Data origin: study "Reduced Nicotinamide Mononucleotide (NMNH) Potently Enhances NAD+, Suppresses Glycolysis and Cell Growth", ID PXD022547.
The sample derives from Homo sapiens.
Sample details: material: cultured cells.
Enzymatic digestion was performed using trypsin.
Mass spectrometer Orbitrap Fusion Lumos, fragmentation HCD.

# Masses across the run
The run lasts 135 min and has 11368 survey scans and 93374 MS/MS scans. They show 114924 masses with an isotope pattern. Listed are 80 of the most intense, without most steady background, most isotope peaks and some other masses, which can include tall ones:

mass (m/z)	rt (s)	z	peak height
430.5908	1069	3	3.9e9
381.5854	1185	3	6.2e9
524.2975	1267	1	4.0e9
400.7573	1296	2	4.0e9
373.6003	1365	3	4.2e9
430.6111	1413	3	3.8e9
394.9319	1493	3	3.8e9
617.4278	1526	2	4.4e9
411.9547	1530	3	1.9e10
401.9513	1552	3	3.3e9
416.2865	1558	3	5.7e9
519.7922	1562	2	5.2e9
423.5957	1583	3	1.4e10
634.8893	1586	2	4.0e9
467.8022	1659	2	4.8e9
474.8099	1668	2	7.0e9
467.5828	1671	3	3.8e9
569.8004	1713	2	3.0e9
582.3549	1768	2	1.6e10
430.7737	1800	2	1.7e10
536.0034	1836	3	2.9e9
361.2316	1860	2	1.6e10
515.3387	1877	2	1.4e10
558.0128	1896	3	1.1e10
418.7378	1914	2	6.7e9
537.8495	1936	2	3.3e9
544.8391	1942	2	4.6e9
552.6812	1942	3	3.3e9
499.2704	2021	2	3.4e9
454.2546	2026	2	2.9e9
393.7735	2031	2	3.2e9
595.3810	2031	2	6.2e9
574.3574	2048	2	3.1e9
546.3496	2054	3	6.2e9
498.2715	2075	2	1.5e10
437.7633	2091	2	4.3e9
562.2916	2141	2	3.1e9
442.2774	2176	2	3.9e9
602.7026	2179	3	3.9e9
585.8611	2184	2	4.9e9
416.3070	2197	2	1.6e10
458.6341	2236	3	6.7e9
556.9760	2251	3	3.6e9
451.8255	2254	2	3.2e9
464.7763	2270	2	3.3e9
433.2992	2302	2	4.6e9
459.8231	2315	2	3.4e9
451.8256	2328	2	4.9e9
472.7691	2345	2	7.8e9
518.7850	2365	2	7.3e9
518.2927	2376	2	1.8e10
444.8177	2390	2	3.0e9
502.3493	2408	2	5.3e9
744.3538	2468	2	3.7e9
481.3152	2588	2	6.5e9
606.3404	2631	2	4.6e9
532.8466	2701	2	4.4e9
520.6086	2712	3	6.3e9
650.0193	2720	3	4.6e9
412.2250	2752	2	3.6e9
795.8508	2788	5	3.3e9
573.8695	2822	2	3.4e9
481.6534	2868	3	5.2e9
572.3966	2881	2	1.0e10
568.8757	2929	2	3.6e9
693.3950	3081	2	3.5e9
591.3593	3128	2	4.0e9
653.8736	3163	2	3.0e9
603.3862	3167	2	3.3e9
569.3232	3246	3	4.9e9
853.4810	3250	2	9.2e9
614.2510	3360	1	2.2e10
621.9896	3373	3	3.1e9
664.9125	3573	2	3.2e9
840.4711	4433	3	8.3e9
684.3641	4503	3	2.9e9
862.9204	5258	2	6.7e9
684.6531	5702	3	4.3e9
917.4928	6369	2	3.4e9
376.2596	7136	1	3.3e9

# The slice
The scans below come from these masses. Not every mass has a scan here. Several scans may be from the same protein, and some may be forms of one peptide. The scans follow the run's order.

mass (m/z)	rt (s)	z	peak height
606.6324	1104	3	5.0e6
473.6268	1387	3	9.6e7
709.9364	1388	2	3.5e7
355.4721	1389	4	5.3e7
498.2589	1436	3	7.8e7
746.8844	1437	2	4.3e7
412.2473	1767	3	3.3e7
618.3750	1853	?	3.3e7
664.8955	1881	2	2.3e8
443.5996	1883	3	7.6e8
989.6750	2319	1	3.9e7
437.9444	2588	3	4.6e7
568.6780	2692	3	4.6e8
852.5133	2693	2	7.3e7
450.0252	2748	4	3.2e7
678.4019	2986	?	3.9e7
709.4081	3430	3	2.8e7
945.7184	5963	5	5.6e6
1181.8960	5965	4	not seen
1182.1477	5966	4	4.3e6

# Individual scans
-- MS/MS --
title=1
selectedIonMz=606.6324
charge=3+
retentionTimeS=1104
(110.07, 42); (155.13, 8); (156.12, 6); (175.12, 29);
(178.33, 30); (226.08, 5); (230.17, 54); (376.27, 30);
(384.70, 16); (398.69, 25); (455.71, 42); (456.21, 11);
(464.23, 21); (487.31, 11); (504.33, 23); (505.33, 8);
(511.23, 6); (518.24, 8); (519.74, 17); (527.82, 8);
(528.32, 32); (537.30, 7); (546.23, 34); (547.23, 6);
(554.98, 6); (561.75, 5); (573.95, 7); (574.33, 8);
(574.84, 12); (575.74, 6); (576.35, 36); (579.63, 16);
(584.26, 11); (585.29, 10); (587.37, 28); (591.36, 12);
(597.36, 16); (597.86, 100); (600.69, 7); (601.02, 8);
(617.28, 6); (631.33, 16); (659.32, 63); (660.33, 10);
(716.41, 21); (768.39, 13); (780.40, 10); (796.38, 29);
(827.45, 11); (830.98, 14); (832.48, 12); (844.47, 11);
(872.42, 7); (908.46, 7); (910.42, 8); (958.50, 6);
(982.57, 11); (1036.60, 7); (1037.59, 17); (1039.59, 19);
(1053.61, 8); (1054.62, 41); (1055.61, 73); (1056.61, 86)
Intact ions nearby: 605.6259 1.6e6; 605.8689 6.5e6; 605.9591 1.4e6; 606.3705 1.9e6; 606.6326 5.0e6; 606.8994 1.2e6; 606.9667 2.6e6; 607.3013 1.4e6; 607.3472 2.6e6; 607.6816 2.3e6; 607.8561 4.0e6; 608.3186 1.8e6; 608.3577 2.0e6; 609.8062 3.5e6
Proposed peptide: RMEELHNQEM[Oxidation]QK[TMT6plex] (prob. 0.99)
Protein: Splicing factor, proline- and glutamine-rich (SFPQ, P23246)
Assignments:
110.07: imm H
230.17: tag ion
376.27: y1
398.69: b6 2+
455.71: b7 2+
487.31: y2-NH3
504.33: y2
511.23: b8-NH3 2+
518.24: a4
519.74: b8 2+
546.23: b4
575.74: b9-NH3 2+
584.26: b9 2+
587.37: y3-CH4SO
659.32: b5
716.41: y4-CH4SO
768.39: a6
780.40: y4
796.38: b6
844.47: y5-CH4SO
908.46: y5
910.42: b7

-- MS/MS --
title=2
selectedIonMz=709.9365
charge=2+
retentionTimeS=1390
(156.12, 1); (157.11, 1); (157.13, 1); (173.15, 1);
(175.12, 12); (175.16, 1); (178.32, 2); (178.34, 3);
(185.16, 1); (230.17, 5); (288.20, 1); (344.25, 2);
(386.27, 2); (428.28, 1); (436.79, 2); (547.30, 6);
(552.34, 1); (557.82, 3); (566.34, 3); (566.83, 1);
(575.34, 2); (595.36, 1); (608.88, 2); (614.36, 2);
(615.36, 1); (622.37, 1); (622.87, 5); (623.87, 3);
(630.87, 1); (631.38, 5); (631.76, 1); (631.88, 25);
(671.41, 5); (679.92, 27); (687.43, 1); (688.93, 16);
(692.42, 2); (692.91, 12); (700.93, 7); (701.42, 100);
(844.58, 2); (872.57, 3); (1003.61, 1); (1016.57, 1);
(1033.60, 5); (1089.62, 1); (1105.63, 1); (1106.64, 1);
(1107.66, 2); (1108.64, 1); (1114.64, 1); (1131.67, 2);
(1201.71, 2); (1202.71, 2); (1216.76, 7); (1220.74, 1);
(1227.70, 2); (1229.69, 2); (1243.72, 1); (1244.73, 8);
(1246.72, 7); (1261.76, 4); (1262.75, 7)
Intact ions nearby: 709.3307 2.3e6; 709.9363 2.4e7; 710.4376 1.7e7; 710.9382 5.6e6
Proposed peptide: [TMT6plex]-RK[TMT6plex]EMQLR (prob. 0.95)
Protein: Splicing factor, proline- and glutamine-rich (SFPQ, P23246)
Assignments:
157.11: y1-H2O
175.12: y1
230.17: tag ion
288.20: y2
386.27: b1
547.30: y4
557.82: b5-NH3 2+
566.34: b5 2+
614.36: b6-NH3 2+
700.93: prec-H2O 2+
701.42: prec-NH3 2+
844.58: a3
872.57: b3
1003.61: b4
1016.57: y6-NH3
1033.60: y6
1114.64: b5-NH3
1131.67: b5

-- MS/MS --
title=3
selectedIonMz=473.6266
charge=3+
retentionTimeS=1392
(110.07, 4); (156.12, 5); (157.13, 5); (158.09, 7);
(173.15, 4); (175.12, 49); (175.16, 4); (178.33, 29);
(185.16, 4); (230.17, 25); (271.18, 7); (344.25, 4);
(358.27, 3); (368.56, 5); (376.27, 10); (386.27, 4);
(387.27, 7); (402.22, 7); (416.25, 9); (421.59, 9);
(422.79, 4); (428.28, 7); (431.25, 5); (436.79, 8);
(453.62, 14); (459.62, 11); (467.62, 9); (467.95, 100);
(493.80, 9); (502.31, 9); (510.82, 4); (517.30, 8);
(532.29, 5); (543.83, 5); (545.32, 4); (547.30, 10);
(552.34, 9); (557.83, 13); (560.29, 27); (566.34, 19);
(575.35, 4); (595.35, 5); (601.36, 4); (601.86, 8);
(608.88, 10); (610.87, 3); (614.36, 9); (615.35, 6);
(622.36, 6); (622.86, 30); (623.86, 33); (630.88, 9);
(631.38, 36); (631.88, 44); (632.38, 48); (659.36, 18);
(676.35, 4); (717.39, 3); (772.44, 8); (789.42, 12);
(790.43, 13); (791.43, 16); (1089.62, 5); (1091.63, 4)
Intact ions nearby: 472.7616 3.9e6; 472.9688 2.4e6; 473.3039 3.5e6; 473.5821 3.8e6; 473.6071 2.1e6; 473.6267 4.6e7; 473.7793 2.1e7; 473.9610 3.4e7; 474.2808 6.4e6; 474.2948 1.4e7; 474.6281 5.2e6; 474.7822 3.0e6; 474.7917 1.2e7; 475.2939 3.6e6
Same neutral mass as scan 2, in a different charge state and at about the same time. Recurring here: that scan's b1, b5 2+, y1 and y4.
Proposed peptide: [TMT6plex]-RK[TMT6plex]EMQLR (prob. 0.99)
Protein: Splicing factor, proline- and glutamine-rich (SFPQ, P23246)
Assignments:
158.09: y1-NH3
175.12: y1
230.17: tag ion
271.18: y2-NH3
386.27: b1
428.28: b3-NH3 2+
436.79: b3 2+
467.62: prec-H2O 3+
467.95: prec-NH3 3+
493.80: b4-NH3 2+
502.31: b4 2+
517.30: y6 2+
547.30: y4
557.83: b5-NH3 2+
566.34: b5 2+
676.35: y5

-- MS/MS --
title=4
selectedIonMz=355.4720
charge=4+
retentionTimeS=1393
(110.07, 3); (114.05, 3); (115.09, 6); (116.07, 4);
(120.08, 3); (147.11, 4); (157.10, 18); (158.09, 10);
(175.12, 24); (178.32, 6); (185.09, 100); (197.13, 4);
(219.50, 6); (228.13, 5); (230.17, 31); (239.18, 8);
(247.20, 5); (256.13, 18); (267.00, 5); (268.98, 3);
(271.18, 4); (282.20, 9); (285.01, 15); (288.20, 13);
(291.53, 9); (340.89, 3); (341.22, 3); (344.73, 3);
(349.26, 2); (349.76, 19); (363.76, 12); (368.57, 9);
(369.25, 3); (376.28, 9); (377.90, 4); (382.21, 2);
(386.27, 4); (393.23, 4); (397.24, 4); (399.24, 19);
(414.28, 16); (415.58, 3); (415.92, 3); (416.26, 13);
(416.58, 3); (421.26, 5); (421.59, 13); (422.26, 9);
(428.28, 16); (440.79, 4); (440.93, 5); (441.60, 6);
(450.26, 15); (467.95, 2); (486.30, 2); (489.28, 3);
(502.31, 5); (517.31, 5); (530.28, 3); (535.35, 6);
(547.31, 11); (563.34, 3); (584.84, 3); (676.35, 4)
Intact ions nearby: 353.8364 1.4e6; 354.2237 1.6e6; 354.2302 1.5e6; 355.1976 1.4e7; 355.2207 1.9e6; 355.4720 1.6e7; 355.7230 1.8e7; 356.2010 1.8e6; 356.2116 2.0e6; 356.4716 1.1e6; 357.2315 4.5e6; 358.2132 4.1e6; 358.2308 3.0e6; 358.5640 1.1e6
The same neutral mass as scan 2, in a different charge state and at about the same time. Recurring here: that scan's b1, y1, y2 and y4.
Proposed peptide: [TMT6plex]-RK[TMT6plex]EMQLR (prob. 0.99)
Protein: Splicing factor, proline- and glutamine-rich (SFPQ, P23246)
Assignments:
158.09: y1-NH3
175.12: y1
230.17: tag ion
271.18: y2-NH3
288.20: y2
291.53: b3 3+
363.76: b2-NH3 2+
377.90: b5 3+
386.27: b1
399.24: y3-NH3
416.26: y3
428.28: b3-NH3 2+
502.31: b4 2+
517.31: y6 2+
530.28: y4-NH3
547.31: y4
676.35: y5

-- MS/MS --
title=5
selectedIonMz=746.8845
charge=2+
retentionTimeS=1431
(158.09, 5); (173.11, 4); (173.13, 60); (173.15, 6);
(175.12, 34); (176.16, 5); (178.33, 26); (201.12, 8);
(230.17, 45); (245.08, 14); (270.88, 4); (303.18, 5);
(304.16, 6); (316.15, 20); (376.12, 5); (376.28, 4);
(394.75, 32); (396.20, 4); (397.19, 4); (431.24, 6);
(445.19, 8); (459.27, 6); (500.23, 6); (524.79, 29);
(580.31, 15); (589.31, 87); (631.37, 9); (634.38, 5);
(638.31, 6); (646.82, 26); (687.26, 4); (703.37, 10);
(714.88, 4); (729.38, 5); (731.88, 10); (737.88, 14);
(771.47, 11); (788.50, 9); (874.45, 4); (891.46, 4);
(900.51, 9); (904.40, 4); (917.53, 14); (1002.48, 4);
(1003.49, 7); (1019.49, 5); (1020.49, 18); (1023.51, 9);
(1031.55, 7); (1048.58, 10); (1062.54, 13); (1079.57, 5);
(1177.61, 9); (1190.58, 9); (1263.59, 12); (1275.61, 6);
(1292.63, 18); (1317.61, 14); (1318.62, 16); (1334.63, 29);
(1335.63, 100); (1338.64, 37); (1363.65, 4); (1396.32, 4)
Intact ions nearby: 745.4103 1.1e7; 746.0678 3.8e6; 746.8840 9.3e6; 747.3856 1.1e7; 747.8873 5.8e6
Proposed peptide: SLDEMEK[TMT6plex]QQR (prob. 0.99)
Protein: Splicing factor, proline- and glutamine-rich (SFPQ, P23246)
Assignments:
158.09: y1-NH3
173.13: a2
175.12: y1
201.12: b2
230.17: tag ion
245.08: DE internal
303.18: y2
316.15: b3
376.12: DEM internal
431.24: y3
445.19: b4
459.27: y5 2+
524.79: y6 2+
580.31: y7-H2O 2+
589.31: y7 2+
638.31: y8-NH3 2+
646.82: y8 2+
687.26: b6-H2O
703.37: y9 2+
737.88: prec-H2O 2+
771.47: y4-NH3
788.50: y4
900.51: y5-NH3
917.53: y5
1031.55: y6-NH3
1048.58: y6
1062.54: b7
1177.61: y7
1190.58: b8
1275.61: y8-NH3
1292.63: y8

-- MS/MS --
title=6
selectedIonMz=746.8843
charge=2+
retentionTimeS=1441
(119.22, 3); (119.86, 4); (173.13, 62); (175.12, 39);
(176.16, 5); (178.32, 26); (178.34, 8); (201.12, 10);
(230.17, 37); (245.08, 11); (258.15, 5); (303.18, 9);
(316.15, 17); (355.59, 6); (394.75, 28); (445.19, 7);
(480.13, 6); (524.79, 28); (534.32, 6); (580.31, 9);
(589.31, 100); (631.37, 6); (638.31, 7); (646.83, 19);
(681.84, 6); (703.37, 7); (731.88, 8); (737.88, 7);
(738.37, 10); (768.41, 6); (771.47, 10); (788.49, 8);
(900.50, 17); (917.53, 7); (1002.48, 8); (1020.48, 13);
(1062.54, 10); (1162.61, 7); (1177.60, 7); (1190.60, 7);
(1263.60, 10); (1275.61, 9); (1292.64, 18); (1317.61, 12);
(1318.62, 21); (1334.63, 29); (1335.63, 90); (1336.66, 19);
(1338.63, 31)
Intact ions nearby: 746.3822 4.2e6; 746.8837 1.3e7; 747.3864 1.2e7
Same precursor as scan 5 and at about the same time. Shared peaks include scan 5's y4, y5, y6 2+, y7, y7 2+, y8, y8 2+ and y9 2+.
Proposed peptide: SLDEMEK[TMT6plex]QQR (prob. 0.99)
Protein: Splicing factor, proline- and glutamine-rich (SFPQ, P23246)
Assignments:
173.13: a2
175.12: y1
201.12: b2
230.17: tag ion
245.08: DE internal
303.18: y2
316.15: b3
445.19: b4
524.79: y6 2+
580.31: y7-H2O 2+
589.31: y7 2+
638.31: y8-NH3 2+
646.83: y8 2+
703.37: y9 2+
737.88: prec-H2O 2+
738.37: prec-NH3 2+
771.47: y4-NH3
788.49: y4
900.50: y5-NH3
917.53: y5
1062.54: b7
1177.60: y7
1190.60: b8
1275.61: y8-NH3
1292.64: y8

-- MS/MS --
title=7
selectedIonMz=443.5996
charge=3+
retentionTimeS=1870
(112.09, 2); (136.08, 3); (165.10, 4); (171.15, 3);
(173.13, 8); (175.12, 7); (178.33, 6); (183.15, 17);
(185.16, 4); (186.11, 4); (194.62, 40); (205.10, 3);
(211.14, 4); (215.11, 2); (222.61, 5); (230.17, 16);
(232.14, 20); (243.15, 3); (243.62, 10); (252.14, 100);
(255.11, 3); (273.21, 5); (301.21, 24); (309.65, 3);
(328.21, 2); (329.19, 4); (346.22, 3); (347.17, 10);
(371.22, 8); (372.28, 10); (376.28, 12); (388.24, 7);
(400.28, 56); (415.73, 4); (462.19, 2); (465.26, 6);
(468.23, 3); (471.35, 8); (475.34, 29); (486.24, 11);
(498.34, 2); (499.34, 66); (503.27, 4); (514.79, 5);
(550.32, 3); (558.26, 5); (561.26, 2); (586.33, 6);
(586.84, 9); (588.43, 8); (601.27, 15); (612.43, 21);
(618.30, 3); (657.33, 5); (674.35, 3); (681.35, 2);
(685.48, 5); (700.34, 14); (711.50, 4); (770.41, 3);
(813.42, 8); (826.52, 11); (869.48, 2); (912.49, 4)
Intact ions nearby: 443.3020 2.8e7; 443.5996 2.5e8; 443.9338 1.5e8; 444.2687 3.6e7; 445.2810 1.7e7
Proposed peptide: [TMT6plex]-AVVIVDDRGR (prob. 0.99)
Protein: Splicing factor, proline- and glutamine-rich (SFPQ, P23246) (or a close relative)
Assignments:
112.09: imm R-NH3
175.12: y1
186.11: y3-NH3 2+
194.62: y3 2+
215.11: y2-NH3
230.17: tag ion
232.14: y2
243.62: y4-NH3 2+
252.14: y4 2+
273.21: a1
301.21: b1
309.65: y5 2+
371.22: y3-NH3
372.28: a2
388.24: y3
400.28: b2
415.73: y7 2+
465.26: y8 2+
471.35: a3
486.24: y4-NH3
499.34: b3
503.27: y4
514.79: y9 2+
601.27: y5-NH3
612.43: b4
618.30: y5
700.34: y6-NH3
711.50: b5
813.42: y7-NH3
826.52: b6
912.49: y8-NH3

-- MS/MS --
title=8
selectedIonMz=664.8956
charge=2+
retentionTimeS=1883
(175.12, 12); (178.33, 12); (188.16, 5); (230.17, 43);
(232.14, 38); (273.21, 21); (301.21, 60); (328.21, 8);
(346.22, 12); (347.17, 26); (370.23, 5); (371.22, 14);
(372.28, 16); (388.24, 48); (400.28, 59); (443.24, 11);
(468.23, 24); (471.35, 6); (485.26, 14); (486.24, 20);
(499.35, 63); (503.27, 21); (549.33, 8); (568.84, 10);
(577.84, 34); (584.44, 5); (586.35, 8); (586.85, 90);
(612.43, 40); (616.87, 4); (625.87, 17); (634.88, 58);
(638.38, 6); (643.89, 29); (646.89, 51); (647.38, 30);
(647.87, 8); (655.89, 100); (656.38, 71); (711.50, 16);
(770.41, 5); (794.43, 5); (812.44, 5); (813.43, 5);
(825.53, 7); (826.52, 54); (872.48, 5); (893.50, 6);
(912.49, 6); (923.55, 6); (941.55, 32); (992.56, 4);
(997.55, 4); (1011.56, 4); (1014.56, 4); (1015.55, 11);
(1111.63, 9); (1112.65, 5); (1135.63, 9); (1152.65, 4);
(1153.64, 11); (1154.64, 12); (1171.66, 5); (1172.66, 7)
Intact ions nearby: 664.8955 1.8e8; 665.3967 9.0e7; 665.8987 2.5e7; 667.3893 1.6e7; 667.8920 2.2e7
Same neutral mass as scan 7, at another charge and at about the same time. Shared peaks include scan 7's b3, b4, b5, b6, y1, y2, y3 and y4.
Proposed peptide: [TMT6plex]-AVVIVDDRGR (prob. 0.99)
Protein: Splicing factor, proline- and glutamine-rich (SFPQ, P23246) (or a close relative)
Assignments:
175.12: y1
230.17: tag ion
232.14: y2
273.21: a1
301.21: b1
370.23: y3-H2O
371.22: y3-NH3
372.28: a2
388.24: y3
400.28: b2
471.35: a3
485.26: y4-H2O
486.24: y4-NH3
499.35: b3
503.27: y4
549.33: b8 2+
568.84: b9-H2O 2+
577.84: b9 2+
584.44: a4
612.43: b4
655.89: prec-H2O 2+
656.38: prec-NH3 2+
711.50: b5
812.44: y7-H2O
813.43: y7-NH3
826.52: b6
912.49: y8-NH3
923.55: b7-H2O
941.55: b7
1011.56: y9-NH3

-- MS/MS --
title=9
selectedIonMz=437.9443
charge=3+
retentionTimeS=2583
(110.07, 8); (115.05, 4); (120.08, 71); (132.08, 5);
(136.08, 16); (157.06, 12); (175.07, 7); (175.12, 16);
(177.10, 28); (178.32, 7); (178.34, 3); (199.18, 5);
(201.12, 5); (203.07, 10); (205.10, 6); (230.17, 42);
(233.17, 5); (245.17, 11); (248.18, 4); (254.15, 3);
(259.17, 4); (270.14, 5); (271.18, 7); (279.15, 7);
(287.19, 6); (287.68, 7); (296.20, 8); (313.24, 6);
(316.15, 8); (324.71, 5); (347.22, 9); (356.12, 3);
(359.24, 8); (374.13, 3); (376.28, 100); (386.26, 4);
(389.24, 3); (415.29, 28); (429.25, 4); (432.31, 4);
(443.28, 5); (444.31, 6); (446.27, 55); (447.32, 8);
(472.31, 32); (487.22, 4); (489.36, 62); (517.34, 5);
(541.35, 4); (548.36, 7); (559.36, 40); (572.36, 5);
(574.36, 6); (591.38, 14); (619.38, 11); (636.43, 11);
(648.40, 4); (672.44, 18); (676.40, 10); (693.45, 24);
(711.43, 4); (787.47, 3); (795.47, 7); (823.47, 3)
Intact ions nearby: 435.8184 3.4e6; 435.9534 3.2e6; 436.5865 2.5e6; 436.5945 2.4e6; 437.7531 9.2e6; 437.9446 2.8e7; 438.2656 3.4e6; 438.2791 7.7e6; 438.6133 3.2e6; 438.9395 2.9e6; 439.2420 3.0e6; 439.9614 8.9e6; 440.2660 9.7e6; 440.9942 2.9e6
Proposed peptide: GK[TMT6plex]GFGFIK[TMT6plex] (prob. 0.99)
Protein: Splicing factor, proline- and glutamine-rich (SFPQ, P23246)
Assignments:
120.08: imm F
177.10: GF-CO internal
205.10: GF internal
230.17: tag ion
376.28: y1
415.29: b2
444.31: a3
472.31: b3
489.36: y2
591.38: a4
619.38: b4
636.43: y3
648.40: a5
676.40: b5
693.45: y4
795.47: a6
823.47: b6

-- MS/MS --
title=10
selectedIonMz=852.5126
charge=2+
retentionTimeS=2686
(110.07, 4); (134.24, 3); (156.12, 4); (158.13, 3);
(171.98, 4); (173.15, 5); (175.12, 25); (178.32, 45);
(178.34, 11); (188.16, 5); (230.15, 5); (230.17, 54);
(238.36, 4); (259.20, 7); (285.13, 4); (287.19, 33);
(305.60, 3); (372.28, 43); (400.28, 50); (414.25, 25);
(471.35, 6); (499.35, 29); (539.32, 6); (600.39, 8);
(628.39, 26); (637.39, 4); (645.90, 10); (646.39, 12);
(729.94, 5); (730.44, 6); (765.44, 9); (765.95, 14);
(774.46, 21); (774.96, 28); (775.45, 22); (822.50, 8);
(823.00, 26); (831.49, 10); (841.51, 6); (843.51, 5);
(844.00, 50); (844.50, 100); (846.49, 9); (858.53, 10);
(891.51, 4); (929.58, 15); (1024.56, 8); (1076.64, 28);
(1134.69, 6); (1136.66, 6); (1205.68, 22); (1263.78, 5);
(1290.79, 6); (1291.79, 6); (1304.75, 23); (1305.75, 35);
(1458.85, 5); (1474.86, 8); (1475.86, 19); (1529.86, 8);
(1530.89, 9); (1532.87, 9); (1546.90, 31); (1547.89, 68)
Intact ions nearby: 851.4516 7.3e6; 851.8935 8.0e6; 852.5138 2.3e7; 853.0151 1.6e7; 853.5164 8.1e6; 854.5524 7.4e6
Proposed peptide: [TMT6plex]-GIVEFASK[TMT6plex]PAAR (prob. 0.99)
Protein: Splicing factor, proline- and glutamine-rich (SFPQ, P23246)
Assignments:
175.12: y1
230.17: tag ion
259.20: a1
287.19: b1
372.28: a2
400.28: b2
414.25: y4
471.35: a3
499.35: b3
600.39: a4
628.39: b4
637.39: b8-NH3 2+
645.90: b8 2+
729.94: b10 2+
730.44: b10 2+ isotope
775.45: b5
841.51: y6-NH3
843.51: prec-H2O 2+
844.00: prec-NH3 2+
844.50: prec-NH3 2+ isotope
846.49: b6
858.53: y6
929.58: y7
1076.64: y8
1205.68: y9
1290.79: b8
1291.79: b8 isotope
1304.75: y10
1305.75: y10 isotope

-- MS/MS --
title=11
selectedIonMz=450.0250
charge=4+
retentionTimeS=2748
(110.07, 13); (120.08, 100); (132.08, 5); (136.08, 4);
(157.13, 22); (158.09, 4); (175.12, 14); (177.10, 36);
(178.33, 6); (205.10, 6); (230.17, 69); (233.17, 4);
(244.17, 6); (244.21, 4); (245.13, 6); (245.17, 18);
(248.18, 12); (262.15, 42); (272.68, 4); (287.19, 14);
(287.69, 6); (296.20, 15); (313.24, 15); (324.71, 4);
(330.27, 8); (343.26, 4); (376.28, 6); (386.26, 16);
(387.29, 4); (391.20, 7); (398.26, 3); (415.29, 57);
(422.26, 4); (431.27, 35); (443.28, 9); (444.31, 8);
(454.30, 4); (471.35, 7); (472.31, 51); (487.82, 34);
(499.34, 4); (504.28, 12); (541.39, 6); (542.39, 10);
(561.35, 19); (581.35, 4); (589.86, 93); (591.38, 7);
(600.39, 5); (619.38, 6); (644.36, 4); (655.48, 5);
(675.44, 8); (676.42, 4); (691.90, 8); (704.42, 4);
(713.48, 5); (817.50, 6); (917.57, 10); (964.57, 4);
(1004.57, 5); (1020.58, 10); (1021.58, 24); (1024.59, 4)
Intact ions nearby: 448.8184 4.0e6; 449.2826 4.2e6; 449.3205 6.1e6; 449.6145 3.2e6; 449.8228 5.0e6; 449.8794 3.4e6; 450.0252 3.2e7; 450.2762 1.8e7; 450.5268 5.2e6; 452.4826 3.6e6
Against scan 9, this peptide measures about 485.26 Da heavier. The peaks in common include scan 9's b2, b3 and b4.
Proposed peptide: GK[TMT6plex]GFGFIK[TMT6plex]LESR (prob. 0.99)
Protein: Splicing factor, proline- and glutamine-rich (SFPQ, P23246)
Assignments:
120.08: imm F
158.09: y1-NH3
175.12: y1
177.10: GF-CO internal
205.10: GF internal
230.17: tag ion
245.13: y2-NH3
262.15: y2
387.29: a2
391.20: y3
398.26: b2-NH3
415.29: b2
431.27: y5 2+
444.31: a3
454.30: b3-H2O
471.35: IK[TMT6plex] internal
472.31: b3
487.82: y6 2+
504.28: y4
561.35: y7 2+
581.35: y8-NH3 2+
589.86: y8 2+
591.38: a4
600.39: K[TMT6plex]LE internal
619.38: b4
675.44: GFIK[TMT6plex] internal
691.90: y10 2+
713.48: IK[TMT6plex]LE internal

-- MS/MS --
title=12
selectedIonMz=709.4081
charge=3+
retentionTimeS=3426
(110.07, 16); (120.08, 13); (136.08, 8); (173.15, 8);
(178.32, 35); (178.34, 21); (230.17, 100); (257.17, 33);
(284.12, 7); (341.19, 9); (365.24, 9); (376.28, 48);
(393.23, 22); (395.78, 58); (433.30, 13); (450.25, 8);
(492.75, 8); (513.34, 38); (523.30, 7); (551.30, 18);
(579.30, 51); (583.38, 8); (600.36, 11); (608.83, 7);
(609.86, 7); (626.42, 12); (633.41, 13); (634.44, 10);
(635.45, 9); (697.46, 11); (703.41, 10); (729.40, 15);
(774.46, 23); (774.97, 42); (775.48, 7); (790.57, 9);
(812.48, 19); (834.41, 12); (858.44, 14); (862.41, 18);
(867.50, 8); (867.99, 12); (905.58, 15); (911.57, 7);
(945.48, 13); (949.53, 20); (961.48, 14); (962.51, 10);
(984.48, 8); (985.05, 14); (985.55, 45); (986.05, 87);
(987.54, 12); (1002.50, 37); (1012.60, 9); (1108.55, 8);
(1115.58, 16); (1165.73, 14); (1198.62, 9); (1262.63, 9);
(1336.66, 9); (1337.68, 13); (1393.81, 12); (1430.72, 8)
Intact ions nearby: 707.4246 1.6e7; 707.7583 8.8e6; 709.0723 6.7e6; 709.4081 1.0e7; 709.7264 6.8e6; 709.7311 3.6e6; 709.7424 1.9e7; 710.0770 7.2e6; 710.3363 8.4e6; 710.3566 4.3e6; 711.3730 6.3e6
Proposed peptide: [TMT6plex]-YGEPGEVFIN[Deamidated]K[TMT6plex]GK[TMT6plex] (prob. 0.99)
Protein: Splicing factor, proline- and glutamine-rich (SFPQ, P23246)
Assignments:
120.08: imm F
136.08: imm Y
230.17: tag ion
284.12: GEP internal
365.24: a1
376.28: y1
393.23: b1
395.78: y3 2+
433.30: y2
450.25: b2
551.30: a3
579.30: b3
583.38: y6 2+
703.41: prec-H2O 3+
774.46: y10 2+
774.97: y10 2+ isotope
790.57: y3
862.41: b6
867.50: y12 2+
905.58: y4
961.48: b7
1108.55: b8
1165.73: y6
1336.66: b10

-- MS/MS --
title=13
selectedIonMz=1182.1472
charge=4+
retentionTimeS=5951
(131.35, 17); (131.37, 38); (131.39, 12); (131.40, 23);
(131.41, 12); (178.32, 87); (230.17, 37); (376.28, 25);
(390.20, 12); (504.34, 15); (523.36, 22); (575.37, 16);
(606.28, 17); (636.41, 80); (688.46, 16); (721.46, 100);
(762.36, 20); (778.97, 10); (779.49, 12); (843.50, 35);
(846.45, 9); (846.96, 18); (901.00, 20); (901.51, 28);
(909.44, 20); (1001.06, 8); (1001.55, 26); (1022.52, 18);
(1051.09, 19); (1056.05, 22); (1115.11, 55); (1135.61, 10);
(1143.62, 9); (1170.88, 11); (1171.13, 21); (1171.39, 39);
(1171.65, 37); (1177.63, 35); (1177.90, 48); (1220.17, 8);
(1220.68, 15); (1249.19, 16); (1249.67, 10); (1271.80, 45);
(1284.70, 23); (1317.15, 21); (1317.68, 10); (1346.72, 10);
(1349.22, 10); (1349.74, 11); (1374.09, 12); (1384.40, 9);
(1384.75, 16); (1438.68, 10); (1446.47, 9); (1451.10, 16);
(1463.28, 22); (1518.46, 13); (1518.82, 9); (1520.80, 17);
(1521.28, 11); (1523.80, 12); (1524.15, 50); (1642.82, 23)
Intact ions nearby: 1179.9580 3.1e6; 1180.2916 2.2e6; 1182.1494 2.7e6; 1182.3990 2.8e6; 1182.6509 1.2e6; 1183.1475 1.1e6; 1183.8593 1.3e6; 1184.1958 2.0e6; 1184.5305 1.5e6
Proposed peptide: [TMT6plex]-C[Carbamidomethyl]SEGVFLLTTTPRPVIVEPLEQLDDEDGLPEK[TMT6plex]LAQK[TMT6plex] with an M+1 precursor (prob. 0.50) or [TMT6plex]-C[Carbamidomethyl]SEGVFLLTTTPRPVIVEPLEQ[Deamidated]LDDEDGLPEK[TMT6plex]LAQK[TMT6plex] (prob. 0.40)
Deamidation and a 13C precursor both add about 1 Da.
Protein: Splicing factor, proline- and glutamine-rich (SFPQ, P23246)
Assignments (top candidate):
230.17: tag ion
376.28: y1
390.20: b1
504.34: y2
523.36: y5 2+
575.37: y3
606.28: b3
636.41: y7 2+
688.46: y4
721.46: y9 2+
762.36: b5
778.97: y10 2+
843.50: y11 2+
846.45: b13 2+
901.00: y12 2+
901.51: y12 2+ isotope
909.44: b6
1001.06: b16 2+
1022.52: b7
1115.11: b18 2+
1135.61: b8
1143.62: y16 2+
1177.63: prec-NH3 4+
1220.17: b20 2+
1220.68: b20 2+ isotope
1271.80: y7
1284.70: b21 2+

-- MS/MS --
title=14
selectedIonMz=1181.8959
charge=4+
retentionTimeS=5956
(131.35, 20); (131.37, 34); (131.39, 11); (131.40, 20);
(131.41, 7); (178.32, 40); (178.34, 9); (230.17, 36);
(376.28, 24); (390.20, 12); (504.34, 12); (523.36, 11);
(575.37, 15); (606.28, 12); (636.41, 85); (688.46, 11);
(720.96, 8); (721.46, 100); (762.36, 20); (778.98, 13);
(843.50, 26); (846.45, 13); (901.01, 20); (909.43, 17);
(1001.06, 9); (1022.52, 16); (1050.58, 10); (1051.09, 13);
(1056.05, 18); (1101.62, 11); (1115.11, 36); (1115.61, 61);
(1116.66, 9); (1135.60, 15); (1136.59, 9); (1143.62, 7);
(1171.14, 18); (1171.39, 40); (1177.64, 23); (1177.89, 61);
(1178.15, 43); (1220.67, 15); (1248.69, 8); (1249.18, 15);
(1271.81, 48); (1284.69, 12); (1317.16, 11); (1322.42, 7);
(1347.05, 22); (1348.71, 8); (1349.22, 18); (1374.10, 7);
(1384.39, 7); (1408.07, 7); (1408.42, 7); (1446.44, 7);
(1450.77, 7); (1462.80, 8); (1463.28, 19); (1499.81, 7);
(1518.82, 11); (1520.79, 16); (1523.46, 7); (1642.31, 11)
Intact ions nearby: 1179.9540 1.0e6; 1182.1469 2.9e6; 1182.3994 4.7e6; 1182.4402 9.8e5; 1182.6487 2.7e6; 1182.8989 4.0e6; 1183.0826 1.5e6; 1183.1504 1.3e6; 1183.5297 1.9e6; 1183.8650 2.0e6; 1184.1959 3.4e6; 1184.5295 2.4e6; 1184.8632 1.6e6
Proposed peptide: [TMT6plex]-C[Carbamidomethyl]SEGVFLLTTTPRPVIVEPLEQLDDEDGLPEK[TMT6plex]LAQK[TMT6plex] (prob. 0.99)
Protein: Splicing factor, proline- and glutamine-rich (SFPQ, P23246)
Assignments:
230.17: tag ion
376.28: y1
390.20: b1
504.34: y2
523.36: y5 2+
575.37: y3
606.28: b3
636.41: y7 2+
688.46: y4
721.46: y9 2+
762.36: b5
778.98: y10 2+
843.50: y11 2+
846.45: b13 2+
901.01: y12 2+
909.43: b6
1001.06: b16 2+
1022.52: b7
1050.58: b17 2+
1051.09: b17 2+ isotope
1115.11: b18 2+
1115.61: b18 2+ isotope
1135.60: b8
1143.62: y16 2+
1177.64: prec-NH3 4+
1177.89: prec-NH3 4+ isotope
1178.15: prec-NH3 4+ 2nd isotope
1248.69: y18 2+
1271.81: y7
1284.69: b21 2+
1348.71: b22 2+
1349.22: b22 2+ isotope
1462.80: b24 2+

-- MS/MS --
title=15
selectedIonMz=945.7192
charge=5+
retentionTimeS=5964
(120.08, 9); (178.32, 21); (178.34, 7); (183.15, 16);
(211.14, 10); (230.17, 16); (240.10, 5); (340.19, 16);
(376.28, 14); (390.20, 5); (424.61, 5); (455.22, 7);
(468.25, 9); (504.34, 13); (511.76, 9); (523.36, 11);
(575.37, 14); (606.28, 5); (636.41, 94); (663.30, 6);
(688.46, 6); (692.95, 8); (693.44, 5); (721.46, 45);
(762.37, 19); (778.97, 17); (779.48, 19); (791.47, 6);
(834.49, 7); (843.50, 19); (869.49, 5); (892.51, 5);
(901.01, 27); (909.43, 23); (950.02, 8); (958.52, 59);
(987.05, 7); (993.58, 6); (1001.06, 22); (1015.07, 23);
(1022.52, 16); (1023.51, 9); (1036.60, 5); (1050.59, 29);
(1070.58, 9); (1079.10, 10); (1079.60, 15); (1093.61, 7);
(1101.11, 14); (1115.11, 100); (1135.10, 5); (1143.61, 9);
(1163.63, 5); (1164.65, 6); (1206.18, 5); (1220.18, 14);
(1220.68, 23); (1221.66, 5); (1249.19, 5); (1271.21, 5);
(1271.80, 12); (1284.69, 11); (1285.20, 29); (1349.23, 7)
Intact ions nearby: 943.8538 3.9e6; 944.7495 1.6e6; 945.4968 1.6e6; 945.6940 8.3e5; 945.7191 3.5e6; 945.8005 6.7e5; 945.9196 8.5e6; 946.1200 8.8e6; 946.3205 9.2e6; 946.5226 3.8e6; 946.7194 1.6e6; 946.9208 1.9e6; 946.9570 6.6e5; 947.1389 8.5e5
Same neutral mass as scan 14, in a different charge state and at about the same time. The peaks in common include scan 14's y5 2+, y7, y7 2+, y9 2+, y10 2+, y11 2+, y12 2+ and y16 2+.
Proposed peptide: [TMT6plex]-C[Carbamidomethyl]SEGVFLLTTTPRPVIVEPLEQLDDEDGLPEK[TMT6plex]LAQK[TMT6plex] (prob. 0.99)
Protein: Splicing factor, proline- and glutamine-rich (SFPQ, P23246)
Assignments:
120.08: imm F
183.15: PL-CO internal
211.14: PL internal
230.17: tag ion
340.19: EPL internal
376.28: y1
390.20: b1
424.61: y7 3+
468.25: PLEQ internal
504.34: y2
523.36: y5 2+
575.37: y3
606.28: b3
636.41: y7 2+
663.30: b4
688.46: y4
692.95: y8 2+
721.46: y9 2+
762.37: b5
778.97: y10 2+
779.48: y10 2+ isotope
834.49: y11-H2O 2+
843.50: y11 2+
901.01: y12 2+
909.43: b6
950.02: y13-NH3 2+
958.52: y13 2+
1001.06: b16 2+
1015.07: y14 2+
1022.52: b7
1050.59: b17 2+
1070.58: y15-NH3 2+
1079.10: y15 2+
1079.60: y15 2+ isotope
1115.11: b18 2+
1135.10: y16-NH3 2+
1143.61: y16 2+
1163.63: b19 2+
1220.18: b20 2+
1220.68: b20 2+ isotope
1271.80: y7
1284.69: b21 2+
1285.20: b21 2+ isotope

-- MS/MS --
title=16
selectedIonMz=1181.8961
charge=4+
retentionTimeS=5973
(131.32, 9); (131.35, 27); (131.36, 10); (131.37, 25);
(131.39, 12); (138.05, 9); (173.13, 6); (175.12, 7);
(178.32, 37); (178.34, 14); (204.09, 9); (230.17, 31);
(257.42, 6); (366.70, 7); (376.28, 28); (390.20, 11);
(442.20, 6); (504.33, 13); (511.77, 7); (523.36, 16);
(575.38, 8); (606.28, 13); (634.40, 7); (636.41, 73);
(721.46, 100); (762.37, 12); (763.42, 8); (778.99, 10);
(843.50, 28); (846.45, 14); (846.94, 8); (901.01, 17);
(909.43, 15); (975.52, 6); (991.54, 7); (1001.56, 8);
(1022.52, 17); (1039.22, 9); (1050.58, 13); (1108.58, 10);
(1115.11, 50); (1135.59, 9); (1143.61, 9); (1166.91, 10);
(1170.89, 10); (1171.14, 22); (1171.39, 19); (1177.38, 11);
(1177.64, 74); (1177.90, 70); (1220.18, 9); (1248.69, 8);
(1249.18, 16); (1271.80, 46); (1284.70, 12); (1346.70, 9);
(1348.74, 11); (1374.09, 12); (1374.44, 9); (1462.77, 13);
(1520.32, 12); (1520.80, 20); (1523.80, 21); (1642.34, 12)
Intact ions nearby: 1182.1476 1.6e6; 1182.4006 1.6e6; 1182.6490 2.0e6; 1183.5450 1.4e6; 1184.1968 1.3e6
The same precursor as scan 14 and at about the same time. The peaks in common include scan 14's y5 2+, y7, y7 2+, y9 2+, y11 2+, y12 2+, y16 2+ and y18 2+.
Proposed peptide: [TMT6plex]-C[Carbamidomethyl]SEGVFLLTTTPRPVIVEPLEQLDDEDGLPEK[TMT6plex]LAQK[TMT6plex] (prob. 0.99)
Protein: Splicing factor, proline- and glutamine-rich (SFPQ, P23246)
Assignments:
230.17: tag ion
376.28: y1
390.20: b1
504.33: y2
523.36: y5 2+
575.38: y3
606.28: b3
636.41: y7 2+
721.46: y9 2+
762.37: b5
843.50: y11 2+
846.45: b13 2+
901.01: y12 2+
909.43: b6
1022.52: b7
1050.58: b17 2+
1115.11: b18 2+
1135.59: b8
1143.61: y16 2+
1177.38: prec-H2O 4+
1177.64: prec-NH3 4+
1177.90: prec-NH3 4+ isotope
1220.18: b20 2+
1248.69: y18 2+
1249.18: y18 2+ isotope
1271.80: y7
1284.70: b21 2+
1348.74: b22 2+
1462.77: b24 2+
1520.32: b25 2+
1642.34: b27 2+

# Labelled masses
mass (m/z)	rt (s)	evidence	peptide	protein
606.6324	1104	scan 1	RMEELHNQEM[Oxidation]QK[TMT6plex]	SFPQ
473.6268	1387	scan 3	[TMT6plex]-RK[TMT6plex]EMQLR	SFPQ
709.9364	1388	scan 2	[TMT6plex]-RK[TMT6plex]EMQLR	SFPQ
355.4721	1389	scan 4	[TMT6plex]-RK[TMT6plex]EMQLR	SFPQ
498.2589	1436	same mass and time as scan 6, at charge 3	SLDEMEK[TMT6plex]QQR	SFPQ
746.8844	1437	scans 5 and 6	SLDEMEK[TMT6plex]QQR	SFPQ
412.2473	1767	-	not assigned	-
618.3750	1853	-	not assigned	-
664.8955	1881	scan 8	[TMT6plex]-AVVIVDDRGR	SFPQ (or a close relative)
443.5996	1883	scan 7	[TMT6plex]-AVVIVDDRGR	SFPQ (or a close relative)
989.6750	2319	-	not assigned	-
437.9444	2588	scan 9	GK[TMT6plex]GFGFIK[TMT6plex]	SFPQ
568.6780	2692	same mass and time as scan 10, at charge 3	[TMT6plex]-GIVEFASK[TMT6plex]PAAR	SFPQ
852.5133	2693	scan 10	[TMT6plex]-GIVEFASK[TMT6plex]PAAR	SFPQ
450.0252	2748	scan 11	GK[TMT6plex]GFGFIK[TMT6plex]LESR	SFPQ
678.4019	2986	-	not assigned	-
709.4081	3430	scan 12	[TMT6plex]-YGEPGEVFIN[Deamidated]K[TMT6plex]GK[TMT6plex]	SFPQ
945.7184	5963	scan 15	[TMT6plex]-C[Carbamidomethyl]SEGVFLLTTTPRPVIVEPLEQLDDEDGLPEK[TMT6plex]LAQK[TMT6plex]	SFPQ
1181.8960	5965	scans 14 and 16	[TMT6plex]-C[Carbamidomethyl]SEGVFLLTTTPRPVIVEPLEQLDDEDGLPEK[TMT6plex]LAQK[TMT6plex]	SFPQ
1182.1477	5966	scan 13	[TMT6plex]-C[Carbamidomethyl]SEGVFLLTTTPRPVIVEPLEQLDDEDGLPEK[TMT6plex]LAQK[TMT6plex] with an M+1 precursor (uncertain)	SFPQ

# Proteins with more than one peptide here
- Scans 1, 2, 3, 4, 5, 6, 7, 8, 9, 10, 11, 12, 13, 14, 15 and 16: 9 peptides of Splicing factor, proline- and glutamine-rich (SFPQ, P23246). These scans cover residues 320-342, 400-409, 414-425, 431-466, 496-505 and 548-566 of its 707 residues. 1 of the peptides could also come from a close relative.